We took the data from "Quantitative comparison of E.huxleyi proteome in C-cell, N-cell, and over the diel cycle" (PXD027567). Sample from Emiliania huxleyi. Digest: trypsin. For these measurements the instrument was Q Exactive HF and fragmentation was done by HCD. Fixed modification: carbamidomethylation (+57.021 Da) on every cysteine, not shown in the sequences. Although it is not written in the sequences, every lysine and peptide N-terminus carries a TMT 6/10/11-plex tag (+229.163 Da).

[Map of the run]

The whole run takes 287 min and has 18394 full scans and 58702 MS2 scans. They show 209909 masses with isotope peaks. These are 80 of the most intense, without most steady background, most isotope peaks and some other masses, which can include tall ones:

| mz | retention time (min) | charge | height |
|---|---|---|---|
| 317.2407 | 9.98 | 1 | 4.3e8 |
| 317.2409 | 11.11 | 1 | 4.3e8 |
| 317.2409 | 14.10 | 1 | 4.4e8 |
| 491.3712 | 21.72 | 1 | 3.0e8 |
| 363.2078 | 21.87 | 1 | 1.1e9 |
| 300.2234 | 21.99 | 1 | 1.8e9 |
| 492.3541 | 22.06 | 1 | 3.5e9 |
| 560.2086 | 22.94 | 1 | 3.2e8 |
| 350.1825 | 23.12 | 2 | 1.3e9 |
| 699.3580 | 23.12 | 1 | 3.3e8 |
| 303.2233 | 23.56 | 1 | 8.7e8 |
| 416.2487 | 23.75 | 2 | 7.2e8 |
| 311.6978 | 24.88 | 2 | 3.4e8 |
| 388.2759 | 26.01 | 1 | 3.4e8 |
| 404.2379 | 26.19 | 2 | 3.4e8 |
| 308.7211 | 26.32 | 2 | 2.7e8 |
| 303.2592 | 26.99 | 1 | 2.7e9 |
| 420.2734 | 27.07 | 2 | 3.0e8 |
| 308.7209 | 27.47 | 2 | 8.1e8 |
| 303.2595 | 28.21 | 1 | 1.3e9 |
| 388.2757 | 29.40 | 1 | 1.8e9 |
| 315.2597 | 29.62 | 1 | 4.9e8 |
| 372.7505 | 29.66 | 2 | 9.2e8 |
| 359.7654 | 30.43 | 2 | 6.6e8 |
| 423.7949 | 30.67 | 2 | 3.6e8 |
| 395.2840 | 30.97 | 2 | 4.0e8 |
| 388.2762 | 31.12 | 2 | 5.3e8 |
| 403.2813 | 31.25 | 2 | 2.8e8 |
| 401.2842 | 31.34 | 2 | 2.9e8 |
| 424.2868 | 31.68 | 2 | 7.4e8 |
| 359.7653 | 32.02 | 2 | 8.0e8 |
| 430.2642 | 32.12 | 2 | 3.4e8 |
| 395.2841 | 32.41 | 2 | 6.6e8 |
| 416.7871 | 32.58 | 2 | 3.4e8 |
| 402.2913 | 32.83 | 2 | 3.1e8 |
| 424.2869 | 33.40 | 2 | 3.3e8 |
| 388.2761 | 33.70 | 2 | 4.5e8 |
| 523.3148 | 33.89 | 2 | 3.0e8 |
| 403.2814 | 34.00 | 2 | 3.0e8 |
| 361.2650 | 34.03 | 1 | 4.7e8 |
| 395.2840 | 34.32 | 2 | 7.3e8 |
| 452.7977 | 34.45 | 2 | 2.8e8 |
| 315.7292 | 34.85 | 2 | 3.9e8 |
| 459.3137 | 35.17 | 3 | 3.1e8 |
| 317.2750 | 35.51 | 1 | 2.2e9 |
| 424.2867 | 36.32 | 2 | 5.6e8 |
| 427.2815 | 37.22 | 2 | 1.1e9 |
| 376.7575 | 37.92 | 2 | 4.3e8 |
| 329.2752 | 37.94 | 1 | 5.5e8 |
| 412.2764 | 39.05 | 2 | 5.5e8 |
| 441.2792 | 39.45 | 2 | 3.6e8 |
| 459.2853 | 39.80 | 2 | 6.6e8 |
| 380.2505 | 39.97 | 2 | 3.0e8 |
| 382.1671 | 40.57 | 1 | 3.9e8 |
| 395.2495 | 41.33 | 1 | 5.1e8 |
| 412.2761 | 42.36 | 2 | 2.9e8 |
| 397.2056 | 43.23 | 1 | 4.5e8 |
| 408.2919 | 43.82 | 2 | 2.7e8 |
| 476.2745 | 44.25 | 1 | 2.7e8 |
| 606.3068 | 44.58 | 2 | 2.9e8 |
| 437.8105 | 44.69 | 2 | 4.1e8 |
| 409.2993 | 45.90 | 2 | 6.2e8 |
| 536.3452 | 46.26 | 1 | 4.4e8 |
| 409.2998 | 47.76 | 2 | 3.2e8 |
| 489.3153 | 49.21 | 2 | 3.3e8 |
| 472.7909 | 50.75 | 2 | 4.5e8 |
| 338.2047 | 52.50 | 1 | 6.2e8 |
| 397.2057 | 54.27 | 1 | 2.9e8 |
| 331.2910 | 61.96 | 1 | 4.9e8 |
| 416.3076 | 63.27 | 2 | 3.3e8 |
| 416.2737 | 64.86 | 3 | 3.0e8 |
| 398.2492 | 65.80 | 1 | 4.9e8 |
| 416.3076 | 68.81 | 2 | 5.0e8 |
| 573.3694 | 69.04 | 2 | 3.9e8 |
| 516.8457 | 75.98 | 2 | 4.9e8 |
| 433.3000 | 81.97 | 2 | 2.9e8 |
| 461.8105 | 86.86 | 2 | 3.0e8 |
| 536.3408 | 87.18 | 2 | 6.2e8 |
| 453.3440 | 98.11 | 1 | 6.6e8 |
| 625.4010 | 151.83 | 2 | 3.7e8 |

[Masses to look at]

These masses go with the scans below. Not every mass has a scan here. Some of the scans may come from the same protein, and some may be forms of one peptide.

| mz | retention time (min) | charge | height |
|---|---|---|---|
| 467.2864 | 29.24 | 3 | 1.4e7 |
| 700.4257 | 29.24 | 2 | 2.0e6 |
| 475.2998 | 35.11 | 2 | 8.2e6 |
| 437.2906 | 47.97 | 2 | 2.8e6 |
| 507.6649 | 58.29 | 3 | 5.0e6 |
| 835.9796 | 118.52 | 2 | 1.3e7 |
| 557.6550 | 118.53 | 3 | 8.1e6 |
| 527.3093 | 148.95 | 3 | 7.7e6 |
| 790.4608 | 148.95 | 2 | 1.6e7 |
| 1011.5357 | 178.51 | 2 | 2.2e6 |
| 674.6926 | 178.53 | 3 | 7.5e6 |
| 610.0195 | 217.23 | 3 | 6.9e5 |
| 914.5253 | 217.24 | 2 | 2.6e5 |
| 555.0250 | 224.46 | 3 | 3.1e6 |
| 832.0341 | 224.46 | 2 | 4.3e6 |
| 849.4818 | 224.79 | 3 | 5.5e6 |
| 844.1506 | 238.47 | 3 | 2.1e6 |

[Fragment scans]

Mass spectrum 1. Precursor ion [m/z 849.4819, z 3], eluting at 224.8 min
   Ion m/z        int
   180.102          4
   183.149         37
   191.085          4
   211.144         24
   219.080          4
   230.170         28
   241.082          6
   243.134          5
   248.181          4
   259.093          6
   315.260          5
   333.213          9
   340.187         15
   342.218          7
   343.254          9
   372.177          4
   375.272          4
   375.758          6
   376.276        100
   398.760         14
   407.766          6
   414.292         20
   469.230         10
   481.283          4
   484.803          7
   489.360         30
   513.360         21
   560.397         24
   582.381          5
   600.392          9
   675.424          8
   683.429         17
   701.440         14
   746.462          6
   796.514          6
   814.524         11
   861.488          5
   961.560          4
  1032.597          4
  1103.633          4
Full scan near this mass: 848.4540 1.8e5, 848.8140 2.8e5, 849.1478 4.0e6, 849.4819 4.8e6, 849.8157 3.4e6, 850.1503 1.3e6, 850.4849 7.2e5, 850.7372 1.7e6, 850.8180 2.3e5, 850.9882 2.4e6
Explained peaks: 183.149 internal PL-CO | 191.085 internal M[+15.9949]A-CO | 211.144 internal PL | 219.080 internal M[+15.9949]A | 230.170 whole tag | 241.082 internal EE-H2O | 243.134 internal LE | 259.093 internal EE | 315.260 a1 | 340.187 internal PLE | 343.254 b1 | 372.177 internal LEE | 376.276 y1 | 414.292 b2 | 469.230 internal PLEE | 489.360 y2 | 513.360 b3 | 560.397 y3 | 582.381 b4-H2O | 600.392 b4 | 675.424 y4 | 683.429 b5-H2O | 701.440 b5 | 746.462 y5 | 796.514 b6-H2O | 814.524 b6 | 861.488 y6 | 961.560 b7 | 1032.597 b8 | 1103.633 b9
Matches: {"LAVSTLM[+15.9949]AAPLEELDADAIK with an M+1 precursor": 0.99}
Source protein: ATP synthase delta chain, mitochondrial (EMIHUDRAFT_70361, R1FWB3)

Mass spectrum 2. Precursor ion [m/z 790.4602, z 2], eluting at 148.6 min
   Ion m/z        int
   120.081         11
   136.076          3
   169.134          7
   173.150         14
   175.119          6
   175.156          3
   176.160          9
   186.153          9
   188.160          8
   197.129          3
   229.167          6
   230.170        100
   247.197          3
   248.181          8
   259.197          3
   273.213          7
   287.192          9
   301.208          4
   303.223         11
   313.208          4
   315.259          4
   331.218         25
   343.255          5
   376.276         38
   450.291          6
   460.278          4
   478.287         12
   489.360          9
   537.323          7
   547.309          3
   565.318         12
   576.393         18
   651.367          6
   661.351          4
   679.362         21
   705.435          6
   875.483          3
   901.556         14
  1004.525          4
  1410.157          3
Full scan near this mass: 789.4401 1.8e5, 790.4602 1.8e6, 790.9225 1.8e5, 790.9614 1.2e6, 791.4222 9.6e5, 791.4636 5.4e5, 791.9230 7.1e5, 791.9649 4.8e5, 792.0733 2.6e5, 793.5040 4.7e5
Explained peaks: 120.081 F immonium | 169.134 internal PV-CO | 197.129 internal PV | 230.170 whole tag | 303.223 a1 | 331.218 b1 | 376.276 y1 | 450.291 a2 | 460.278 b2-H2O | 478.287 b2 | 489.360 y2 | 537.323 a3 | 547.309 b3-H2O | 565.318 b3 | 576.393 y3 | 651.367 a4 | 661.351 b4-H2O | 679.362 b4 | 705.435 y4 | 875.483 b6 | 901.556 y6 | 1004.525 b7
Matches: {"TFSNPVESLK": 0.99}
Source protein: Geranylgeranyl diphosphate reductase, chloroplastic (EMIHUDRAFT_432259, R1C779)

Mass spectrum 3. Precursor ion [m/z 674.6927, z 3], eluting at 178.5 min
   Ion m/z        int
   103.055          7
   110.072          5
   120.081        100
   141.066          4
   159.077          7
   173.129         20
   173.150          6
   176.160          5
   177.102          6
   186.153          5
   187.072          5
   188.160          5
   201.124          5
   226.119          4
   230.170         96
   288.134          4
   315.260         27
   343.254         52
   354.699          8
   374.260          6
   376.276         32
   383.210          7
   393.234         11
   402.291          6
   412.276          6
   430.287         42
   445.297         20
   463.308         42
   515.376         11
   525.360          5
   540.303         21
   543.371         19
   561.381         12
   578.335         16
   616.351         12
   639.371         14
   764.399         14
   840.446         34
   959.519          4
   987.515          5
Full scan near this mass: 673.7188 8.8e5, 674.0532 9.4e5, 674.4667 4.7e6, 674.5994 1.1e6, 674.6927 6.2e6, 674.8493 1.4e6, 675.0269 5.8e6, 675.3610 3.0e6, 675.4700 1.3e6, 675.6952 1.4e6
Explained peaks: 120.081 F immonium | 141.066 internal AS-H2O | 159.077 internal AS | 173.129 internal SI-CO | 187.072 internal GE | 201.124 internal SI | 230.170 whole tag | 376.276 y1 | 393.234 b1 | 445.297 y2-H2O | 463.308 y2 | 540.303 b2 | 578.335 y3 | 639.371 b3 | 764.399 y5 | 840.446 b6 | 959.519 a7 | 987.515 b7
Matches: {"YFVSGGFASIGEDSK": 0.99}
Source protein: ATP synthase delta chain, mitochondrial (EMIHUDRAFT_70361, R1FWB3)

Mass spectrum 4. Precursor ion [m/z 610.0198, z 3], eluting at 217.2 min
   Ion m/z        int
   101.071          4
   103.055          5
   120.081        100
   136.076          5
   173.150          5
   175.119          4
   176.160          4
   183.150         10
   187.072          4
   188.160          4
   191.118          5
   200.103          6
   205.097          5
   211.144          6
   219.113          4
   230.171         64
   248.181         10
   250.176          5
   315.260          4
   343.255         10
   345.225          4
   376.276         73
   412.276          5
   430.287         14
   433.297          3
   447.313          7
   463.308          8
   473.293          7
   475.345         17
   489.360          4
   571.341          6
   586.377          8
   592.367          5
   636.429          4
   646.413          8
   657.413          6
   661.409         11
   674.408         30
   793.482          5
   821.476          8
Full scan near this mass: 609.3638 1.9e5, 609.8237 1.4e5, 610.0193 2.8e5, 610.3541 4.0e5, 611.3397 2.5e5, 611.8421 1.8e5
Explained peaks: 101.071 Q immonium | 120.081 F immonium | 187.072 internal GE | 191.118 internal FA-CO | 200.103 internal AQ | 205.097 internal FG | 219.113 internal FA | 230.171 whole tag | 315.260 a1 | 343.255 b1 | 376.276 y1 | 412.276 b2-H2O | 430.287 b2 | 475.345 y2 | 586.377 y3-H2O | 646.413 a4 | 661.409 y4 | 674.408 b4 | 793.482 a5 | 821.476 b5
Matches: {"LSPFFAQFGEVK": 0.99}
Source protein: NTF2 domain-containing protein (EMIHUDRAFT_241880, R1EIN6)

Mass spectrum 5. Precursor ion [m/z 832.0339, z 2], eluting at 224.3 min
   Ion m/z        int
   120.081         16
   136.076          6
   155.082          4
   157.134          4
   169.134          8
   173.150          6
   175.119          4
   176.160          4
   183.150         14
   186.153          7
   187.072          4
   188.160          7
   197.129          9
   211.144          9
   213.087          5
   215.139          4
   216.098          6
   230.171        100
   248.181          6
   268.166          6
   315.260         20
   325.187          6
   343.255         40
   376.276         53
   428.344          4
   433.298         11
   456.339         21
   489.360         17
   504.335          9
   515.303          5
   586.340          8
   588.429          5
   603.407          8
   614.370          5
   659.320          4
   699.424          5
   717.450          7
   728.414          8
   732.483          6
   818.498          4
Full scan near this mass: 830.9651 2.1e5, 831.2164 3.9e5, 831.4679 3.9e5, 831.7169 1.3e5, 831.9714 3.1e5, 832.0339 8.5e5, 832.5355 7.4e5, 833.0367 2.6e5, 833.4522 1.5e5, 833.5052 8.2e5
Explained peaks: 120.081 F immonium | 197.129 internal TI-H2O | 215.139 internal TI | 216.098 internal NT | 230.171 whole tag | 315.260 a1 | 343.255 b1 | 376.276 y1 | 428.344 a2 | 456.339 b2 | 489.360 y2 | 588.429 y3 | 603.407 b3 | 717.450 b4 | 732.483 y5 | 818.498 b5
Matches: {"LLFNTIGSVIK": 0.99}
Source protein: Geranylgeranyl diphosphate reductase, chloroplastic (EMIHUDRAFT_432259, R1C779)

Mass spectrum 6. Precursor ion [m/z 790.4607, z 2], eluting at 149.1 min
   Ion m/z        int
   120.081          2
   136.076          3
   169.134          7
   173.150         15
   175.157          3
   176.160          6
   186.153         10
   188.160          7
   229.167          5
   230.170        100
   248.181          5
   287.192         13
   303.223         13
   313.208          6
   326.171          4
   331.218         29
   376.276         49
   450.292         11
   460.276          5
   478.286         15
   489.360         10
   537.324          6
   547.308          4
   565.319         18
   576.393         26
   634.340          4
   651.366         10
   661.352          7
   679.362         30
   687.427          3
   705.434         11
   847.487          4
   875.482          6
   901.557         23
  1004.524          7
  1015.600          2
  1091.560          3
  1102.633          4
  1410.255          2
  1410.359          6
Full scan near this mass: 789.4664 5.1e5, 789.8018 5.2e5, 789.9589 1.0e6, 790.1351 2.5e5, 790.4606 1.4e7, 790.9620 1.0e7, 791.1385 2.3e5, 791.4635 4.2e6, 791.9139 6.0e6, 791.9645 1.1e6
Same precursor as scan 2. Recurring here: scan 2's b4, b6, b7, y1, y2, y3, y4 and y6.
Explained peaks: 120.081 F immonium | 230.170 whole tag | 303.223 a1 | 326.171 internal PVE | 331.218 b1 | 376.276 y1 | 450.292 a2 | 460.276 b2-H2O | 478.286 b2 | 489.360 y2 | 537.324 a3 | 547.308 b3-H2O | 565.319 b3 | 576.393 y3 | 651.366 a4 | 661.352 b4-H2O | 679.362 b4 | 687.427 y4-H2O | 705.434 y4 | 847.487 a6 | 875.482 b6 | 901.557 y6 | 1004.524 b7 | 1015.600 y7 | 1091.560 b8 | 1102.633 y8
Matches: {"TFSNPVESLK": 0.99}
Source protein: Geranylgeranyl diphosphate reductase, chloroplastic (EMIHUDRAFT_432259, R1C779)

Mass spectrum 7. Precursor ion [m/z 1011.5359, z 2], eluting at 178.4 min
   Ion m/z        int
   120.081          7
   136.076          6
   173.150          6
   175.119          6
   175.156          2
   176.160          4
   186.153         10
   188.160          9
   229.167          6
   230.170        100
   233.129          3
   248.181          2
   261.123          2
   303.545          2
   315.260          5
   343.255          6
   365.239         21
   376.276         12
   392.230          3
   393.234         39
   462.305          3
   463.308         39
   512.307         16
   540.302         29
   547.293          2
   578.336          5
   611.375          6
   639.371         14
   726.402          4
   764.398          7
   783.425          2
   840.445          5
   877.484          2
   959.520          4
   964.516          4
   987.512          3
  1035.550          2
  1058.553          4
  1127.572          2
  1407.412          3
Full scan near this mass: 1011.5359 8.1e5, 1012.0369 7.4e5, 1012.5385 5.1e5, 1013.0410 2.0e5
Same neutral mass as scan 3, at another charge and at about the same time. Shared peaks include scan 3's b2, b3, b6, b7, y1, y2, y3 and y5.
Explained peaks: 120.081 F immonium | 136.076 Y immonium | 230.170 whole tag | 365.239 a1 | 376.276 y1 | 393.234 b1 | 463.308 y2 | 512.307 a2 | 540.302 b2 | 578.336 y3 | 611.375 a3 | 639.371 b3 | 726.402 b4 | 764.398 y5 | 783.425 b5 | 840.445 b6 | 877.484 y6 | 959.520 a7 | 964.516 y7 | 987.512 b7 | 1035.550 y8 | 1058.553 b8 | 1127.572 b9-H2O
Matches: {"YFVSGGFASIGEDSK": 0.99}
Source protein: ATP synthase delta chain, mitochondrial (EMIHUDRAFT_70361, R1FWB3)

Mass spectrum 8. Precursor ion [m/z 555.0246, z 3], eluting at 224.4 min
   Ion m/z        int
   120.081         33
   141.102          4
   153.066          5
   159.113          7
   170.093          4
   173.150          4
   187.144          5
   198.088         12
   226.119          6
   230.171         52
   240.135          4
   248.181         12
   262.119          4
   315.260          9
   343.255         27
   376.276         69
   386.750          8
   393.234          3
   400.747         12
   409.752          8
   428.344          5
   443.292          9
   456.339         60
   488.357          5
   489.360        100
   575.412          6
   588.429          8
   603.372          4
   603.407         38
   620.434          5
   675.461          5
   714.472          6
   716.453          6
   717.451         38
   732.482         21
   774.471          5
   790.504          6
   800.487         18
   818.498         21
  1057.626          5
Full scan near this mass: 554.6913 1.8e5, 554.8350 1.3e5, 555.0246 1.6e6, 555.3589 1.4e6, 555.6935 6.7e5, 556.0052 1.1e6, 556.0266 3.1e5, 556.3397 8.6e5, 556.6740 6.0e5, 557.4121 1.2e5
The same neutral mass as scan 5, in a different charge state and at about the same time. Shared peaks include that scan's b2, b3, b4, b5, y1, y2, y3 and y5.
Explained peaks: 120.081 F immonium | 230.171 whole tag | 262.119 internal FN | 315.260 a1 | 343.255 b1 | 376.276 y1 | 428.344 a2 | 456.339 b2 | 489.360 y2 | 575.412 a3 | 588.429 y3 | 603.407 b3 | 675.461 y4 | 714.472 y5-H2O | 717.451 b4 | 732.482 y5 | 790.504 a5 | 800.487 b5-H2O | 818.498 b5 | 1057.626 b8-H2O
Matches: {"LLFNTIGSVIK": 0.99}
Source protein: Geranylgeranyl diphosphate reductase, chloroplastic (EMIHUDRAFT_432259, R1C779)

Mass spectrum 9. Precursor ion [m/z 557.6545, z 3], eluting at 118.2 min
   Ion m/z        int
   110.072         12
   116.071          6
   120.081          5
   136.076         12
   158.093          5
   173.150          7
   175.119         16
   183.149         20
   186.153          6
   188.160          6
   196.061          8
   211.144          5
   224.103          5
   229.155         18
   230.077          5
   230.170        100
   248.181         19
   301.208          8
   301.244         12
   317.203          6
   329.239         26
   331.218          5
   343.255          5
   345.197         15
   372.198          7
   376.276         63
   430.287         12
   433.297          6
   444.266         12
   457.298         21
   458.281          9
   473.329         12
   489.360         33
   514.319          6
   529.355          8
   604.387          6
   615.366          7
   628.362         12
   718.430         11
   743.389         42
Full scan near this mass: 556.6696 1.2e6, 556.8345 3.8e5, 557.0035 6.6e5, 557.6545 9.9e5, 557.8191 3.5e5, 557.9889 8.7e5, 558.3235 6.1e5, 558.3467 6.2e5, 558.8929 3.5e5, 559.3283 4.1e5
Explained peaks: 230.170 whole tag | 301.244 a1 | 329.239 b1 | 376.276 y1 | 457.298 b2 | 489.360 y2 | 514.319 b3 | 604.387 y3 | 628.362 b4 | 718.430 y4 | 743.389 b5
Matches: {"VQGNDPINDIK": 0.99}
Source protein: Geranylgeranyl diphosphate reductase, chloroplastic (EMIHUDRAFT_432259, R1C779)

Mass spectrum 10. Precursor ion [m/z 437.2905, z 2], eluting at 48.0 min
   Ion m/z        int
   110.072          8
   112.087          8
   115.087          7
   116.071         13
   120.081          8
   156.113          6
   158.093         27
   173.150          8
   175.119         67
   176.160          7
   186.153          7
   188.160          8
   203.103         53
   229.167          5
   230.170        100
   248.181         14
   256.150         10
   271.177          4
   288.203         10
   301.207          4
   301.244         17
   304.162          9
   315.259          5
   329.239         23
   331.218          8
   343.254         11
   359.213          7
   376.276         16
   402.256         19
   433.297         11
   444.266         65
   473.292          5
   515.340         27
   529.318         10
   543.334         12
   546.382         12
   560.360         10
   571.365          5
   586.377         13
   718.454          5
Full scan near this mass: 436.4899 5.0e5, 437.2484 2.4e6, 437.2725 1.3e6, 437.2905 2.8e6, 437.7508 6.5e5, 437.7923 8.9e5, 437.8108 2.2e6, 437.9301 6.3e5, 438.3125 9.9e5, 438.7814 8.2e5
Explained peaks: no assignments
Matches: unassigned

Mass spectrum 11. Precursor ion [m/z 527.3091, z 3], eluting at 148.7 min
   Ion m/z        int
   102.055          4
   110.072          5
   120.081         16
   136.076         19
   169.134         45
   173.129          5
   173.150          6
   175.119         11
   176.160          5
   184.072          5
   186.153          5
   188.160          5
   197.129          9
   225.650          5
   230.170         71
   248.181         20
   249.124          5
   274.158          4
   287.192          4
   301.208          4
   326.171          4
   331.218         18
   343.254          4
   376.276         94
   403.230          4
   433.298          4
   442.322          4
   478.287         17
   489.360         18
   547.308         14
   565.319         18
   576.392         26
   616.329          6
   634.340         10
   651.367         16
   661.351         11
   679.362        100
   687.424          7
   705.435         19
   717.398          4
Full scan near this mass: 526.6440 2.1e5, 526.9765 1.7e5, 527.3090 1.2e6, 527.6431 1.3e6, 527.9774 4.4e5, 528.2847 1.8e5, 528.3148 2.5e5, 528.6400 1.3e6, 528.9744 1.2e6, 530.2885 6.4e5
The same neutral mass as scan 2, in a different charge state and at about the same time. Shared peaks include that scan's b1, b2, b3, b4, y1, y2, y3 and y4.
Explained peaks: 102.055 E immonium | 120.081 F immonium | 169.134 internal PV-CO | 197.129 internal PV | 230.170 whole tag | 326.171 internal PVE | 331.218 b1 | 376.276 y1 | 478.287 b2 | 489.360 y2 | 547.308 b3-H2O | 565.319 b3 | 576.392 y3 | 651.367 a4 | 661.351 b4-H2O | 679.362 b4 | 687.424 y4-H2O | 705.435 y4
Matches: {"TFSNPVESLK": 0.99}
Source protein: Geranylgeranyl diphosphate reductase, chloroplastic (EMIHUDRAFT_432259, R1C779)

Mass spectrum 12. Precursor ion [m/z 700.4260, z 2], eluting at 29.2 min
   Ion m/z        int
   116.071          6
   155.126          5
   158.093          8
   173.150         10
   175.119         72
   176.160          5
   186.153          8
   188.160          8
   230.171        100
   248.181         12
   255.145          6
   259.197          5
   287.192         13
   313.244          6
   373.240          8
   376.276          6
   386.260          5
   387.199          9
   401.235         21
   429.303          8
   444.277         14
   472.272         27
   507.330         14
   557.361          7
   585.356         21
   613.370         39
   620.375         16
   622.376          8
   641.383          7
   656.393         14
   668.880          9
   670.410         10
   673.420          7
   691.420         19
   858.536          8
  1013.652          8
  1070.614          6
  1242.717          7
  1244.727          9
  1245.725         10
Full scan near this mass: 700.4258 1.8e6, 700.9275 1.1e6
Explained peaks: 158.093 y1-NH3 | 175.119 y1 | 230.171 whole tag | 259.197 a1 | 287.192 b1 | 373.240 a2 | 387.199 y3 | 401.235 b2 | 429.303 internal AK | 444.277 a3 | 472.272 b3 | 507.330 b6++ | 557.361 a4 | 585.356 b4 | 613.370 b8++ | 641.383 internal AKPD | 656.393 b5 | 691.420 precursor-H2O++ | 1013.652 b6
Matches: {"GNAIAKPDR": 0.99}
Source protein: Geranylgeranyl diphosphate reductase, chloroplastic (EMIHUDRAFT_432259, R1C779)

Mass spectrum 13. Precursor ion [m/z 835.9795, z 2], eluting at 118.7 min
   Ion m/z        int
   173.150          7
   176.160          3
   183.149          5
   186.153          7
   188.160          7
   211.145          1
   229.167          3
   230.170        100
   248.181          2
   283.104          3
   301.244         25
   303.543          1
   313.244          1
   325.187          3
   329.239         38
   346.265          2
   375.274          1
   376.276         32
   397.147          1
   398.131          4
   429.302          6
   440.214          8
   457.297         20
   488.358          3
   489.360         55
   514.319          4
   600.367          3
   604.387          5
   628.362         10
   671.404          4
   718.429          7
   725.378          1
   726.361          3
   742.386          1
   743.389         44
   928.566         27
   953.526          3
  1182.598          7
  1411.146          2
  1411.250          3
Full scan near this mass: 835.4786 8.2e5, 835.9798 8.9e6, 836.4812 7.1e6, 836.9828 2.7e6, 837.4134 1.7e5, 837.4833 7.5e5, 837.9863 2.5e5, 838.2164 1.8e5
The same neutral mass as scan 9, at another charge and at about the same time. The peaks in common include that scan's b2, b3, b4, b5, y1, y2, y3 and y4.
Explained peaks: 183.149 internal PI-CO | 211.145 internal PI | 230.170 whole tag | 301.244 a1 | 325.187 internal PIN | 329.239 b1 | 376.276 y1 | 429.302 a2 | 440.214 internal NDPI | 457.297 b2 | 489.360 y2 | 514.319 b3 | 600.367 a4 | 604.387 y3 | 628.362 b4 | 718.429 y4 | 725.378 b5-H2O | 726.361 b5-NH3 | 743.389 b5 | 928.566 y6 | 953.526 b7 | 1182.598 b9
Matches: {"VQGNDPINDIK": 0.99}
Source protein: Geranylgeranyl diphosphate reductase, chloroplastic (EMIHUDRAFT_432259, R1C779)

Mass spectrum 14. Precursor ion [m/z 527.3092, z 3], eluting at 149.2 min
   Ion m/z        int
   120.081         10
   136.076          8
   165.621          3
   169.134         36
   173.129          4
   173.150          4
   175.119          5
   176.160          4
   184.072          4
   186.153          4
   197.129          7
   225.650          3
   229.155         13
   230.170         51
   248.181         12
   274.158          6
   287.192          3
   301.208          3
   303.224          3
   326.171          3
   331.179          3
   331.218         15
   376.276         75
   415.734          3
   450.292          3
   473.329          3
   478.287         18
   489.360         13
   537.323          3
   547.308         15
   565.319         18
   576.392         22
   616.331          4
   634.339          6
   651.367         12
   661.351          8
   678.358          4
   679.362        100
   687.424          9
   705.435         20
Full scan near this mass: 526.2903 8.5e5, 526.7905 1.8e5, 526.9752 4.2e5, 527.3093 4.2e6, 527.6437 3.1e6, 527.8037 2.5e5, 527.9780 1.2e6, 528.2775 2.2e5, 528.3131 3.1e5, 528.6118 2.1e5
The same neutral mass as scan 2, in a different charge state. Shared peaks include scan 2's b1, b2, b3, b4, y1, y2, y3 and y4.
Explained peaks: 120.081 F immonium | 169.134 internal PV-CO | 197.129 internal PV | 230.170 whole tag | 303.224 a1 | 326.171 internal PVE | 331.218 b1 | 376.276 y1 | 450.292 a2 | 478.287 b2 | 489.360 y2 | 537.323 a3 | 547.308 b3-H2O | 565.319 b3 | 576.392 y3 | 651.367 a4 | 661.351 b4-H2O | 679.362 b4 | 687.424 y4-H2O | 705.435 y4
Matches: {"TFSNPVESLK": 0.99}
Source protein: Geranylgeranyl diphosphate reductase, chloroplastic (EMIHUDRAFT_432259, R1C779)

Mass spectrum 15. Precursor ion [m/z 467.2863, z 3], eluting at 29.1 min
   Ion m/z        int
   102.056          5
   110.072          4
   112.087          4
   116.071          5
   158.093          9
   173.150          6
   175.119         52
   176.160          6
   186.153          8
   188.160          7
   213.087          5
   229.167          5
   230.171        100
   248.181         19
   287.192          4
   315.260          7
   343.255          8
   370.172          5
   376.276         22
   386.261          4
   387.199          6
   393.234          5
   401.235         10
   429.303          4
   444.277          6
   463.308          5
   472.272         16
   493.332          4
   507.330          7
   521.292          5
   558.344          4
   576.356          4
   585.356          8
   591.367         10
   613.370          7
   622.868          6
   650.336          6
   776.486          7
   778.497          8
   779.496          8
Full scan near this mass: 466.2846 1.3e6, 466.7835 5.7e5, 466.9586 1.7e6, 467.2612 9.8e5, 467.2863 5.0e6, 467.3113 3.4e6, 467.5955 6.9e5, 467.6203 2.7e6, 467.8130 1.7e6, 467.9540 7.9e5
Same neutral mass as scan 12, in a different charge state and at about the same time. The peaks in common include scan 12's b1, b2, b3, b4, b6++, b8++, y1 and y3.
Explained peaks: 112.087 R-NH3 immonium | 158.093 y1-NH3 | 175.119 y1 | 230.171 whole tag | 287.192 b1 | 370.172 y3-NH3 | 387.199 y3 | 401.235 b2 | 444.277 a3 | 472.272 b3 | 507.330 b6++ | 585.356 b4 | 613.370 b8++
Matches: {"GNAIAKPDR": 0.99}
Source protein: Geranylgeranyl diphosphate reductase, chloroplastic (EMIHUDRAFT_432259, R1C779)

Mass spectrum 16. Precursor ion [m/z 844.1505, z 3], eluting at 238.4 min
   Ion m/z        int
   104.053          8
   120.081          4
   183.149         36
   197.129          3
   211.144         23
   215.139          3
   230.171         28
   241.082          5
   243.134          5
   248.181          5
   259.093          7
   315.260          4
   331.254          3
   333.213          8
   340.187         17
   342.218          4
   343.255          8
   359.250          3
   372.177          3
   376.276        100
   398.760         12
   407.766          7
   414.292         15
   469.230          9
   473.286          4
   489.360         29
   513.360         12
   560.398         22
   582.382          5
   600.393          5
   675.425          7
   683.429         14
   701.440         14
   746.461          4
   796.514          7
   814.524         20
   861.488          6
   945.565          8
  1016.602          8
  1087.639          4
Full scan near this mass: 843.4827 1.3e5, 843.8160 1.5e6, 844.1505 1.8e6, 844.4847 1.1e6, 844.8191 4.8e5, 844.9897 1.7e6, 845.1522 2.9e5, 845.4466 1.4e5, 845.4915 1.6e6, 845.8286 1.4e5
Explained peaks: 104.053 M immonium | 183.149 internal PL-CO | 197.129 internal TL-H2O | 211.144 internal PL | 215.139 internal TL | 230.171 whole tag | 241.082 internal EE-H2O | 243.134 internal LE | 259.093 internal EE | 315.260 a1 | 340.187 internal PLE | 343.255 b1 | 359.250 y1-NH3 | 372.177 internal LEE | 376.276 y1 | 414.292 b2 | 469.230 internal PLEE | 489.360 y2 | 513.360 b3 | 560.398 y3 | 582.382 b4-H2O | 600.393 b4 | 675.425 y4 | 683.429 b5-H2O | 701.440 b5 | 746.461 y5 | 796.514 b6-H2O | 814.524 b6 | 861.488 y6 | 945.565 b7 | 1016.602 b8 | 1087.639 b9
Matches: {"LAVSTLMAAPLEELDADAIK with an M+1 precursor": 0.99}
Source protein: ATP synthase delta chain, mitochondrial (EMIHUDRAFT_70361, R1FWB3)

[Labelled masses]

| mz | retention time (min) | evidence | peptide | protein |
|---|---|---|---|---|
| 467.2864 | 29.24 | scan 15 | GNAIAKPDR | Geranylgeranyl diphosphate reductase, chloroplastic (R1C779) |
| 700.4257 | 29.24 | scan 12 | GNAIAKPDR | Geranylgeranyl diphosphate reductase, chloroplastic (R1C779) |
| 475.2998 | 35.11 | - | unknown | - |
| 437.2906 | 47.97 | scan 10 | unknown | - |
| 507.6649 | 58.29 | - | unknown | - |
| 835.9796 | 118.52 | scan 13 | VQGNDPINDIK | Geranylgeranyl diphosphate reductase, chloroplastic (R1C779) |
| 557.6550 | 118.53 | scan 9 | VQGNDPINDIK | Geranylgeranyl diphosphate reductase, chloroplastic (R1C779) |
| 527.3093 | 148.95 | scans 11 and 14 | TFSNPVESLK | Geranylgeranyl diphosphate reductase, chloroplastic (R1C779) |
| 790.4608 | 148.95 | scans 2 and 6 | TFSNPVESLK | Geranylgeranyl diphosphate reductase, chloroplastic (R1C779) |
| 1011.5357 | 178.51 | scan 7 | YFVSGGFASIGEDSK | ATP synthase delta chain, mitochondrial (R1FWB3) |
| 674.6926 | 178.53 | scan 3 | YFVSGGFASIGEDSK | ATP synthase delta chain, mitochondrial (R1FWB3) |
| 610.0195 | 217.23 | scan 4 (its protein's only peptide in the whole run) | LSPFFAQFGEVK | NTF2 domain-containing protein (R1EIN6) (rests on one peptide) |
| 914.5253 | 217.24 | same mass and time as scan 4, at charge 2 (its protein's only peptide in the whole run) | LSPFFAQFGEVK | NTF2 domain-containing protein (R1EIN6) (rests on one peptide) |
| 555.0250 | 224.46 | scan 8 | LLFNTIGSVIK | Geranylgeranyl diphosphate reductase, chloroplastic (R1C779) |
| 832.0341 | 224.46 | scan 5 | LLFNTIGSVIK | Geranylgeranyl diphosphate reductase, chloroplastic (R1C779) |
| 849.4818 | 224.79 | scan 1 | LAVSTLM[+15.9949]AAPLEELDADAIK with an M+1 precursor | ATP synthase delta chain, mitochondrial (R1FWB3) |
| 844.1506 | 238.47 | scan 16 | LAVSTLMAAPLEELDADAIK with an M+1 precursor | ATP synthase delta chain, mitochondrial (R1FWB3) |

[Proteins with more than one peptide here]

- Scans 1, 3, 7 and 16: 2 peptides of ATP synthase delta chain, mitochondrial (EMIHUDRAFT_70361, R1FWB3). These scans cover residues 138-172 of its 290 residues.
- Scans 2, 5, 6, 8, 9, 11, 12, 13, 14 and 15: 4 peptides of Geranylgeranyl diphosphate reductase, chloroplastic (EMIHUDRAFT_432259, R1C779). These scans cover residues 413-453 of its 455 residues.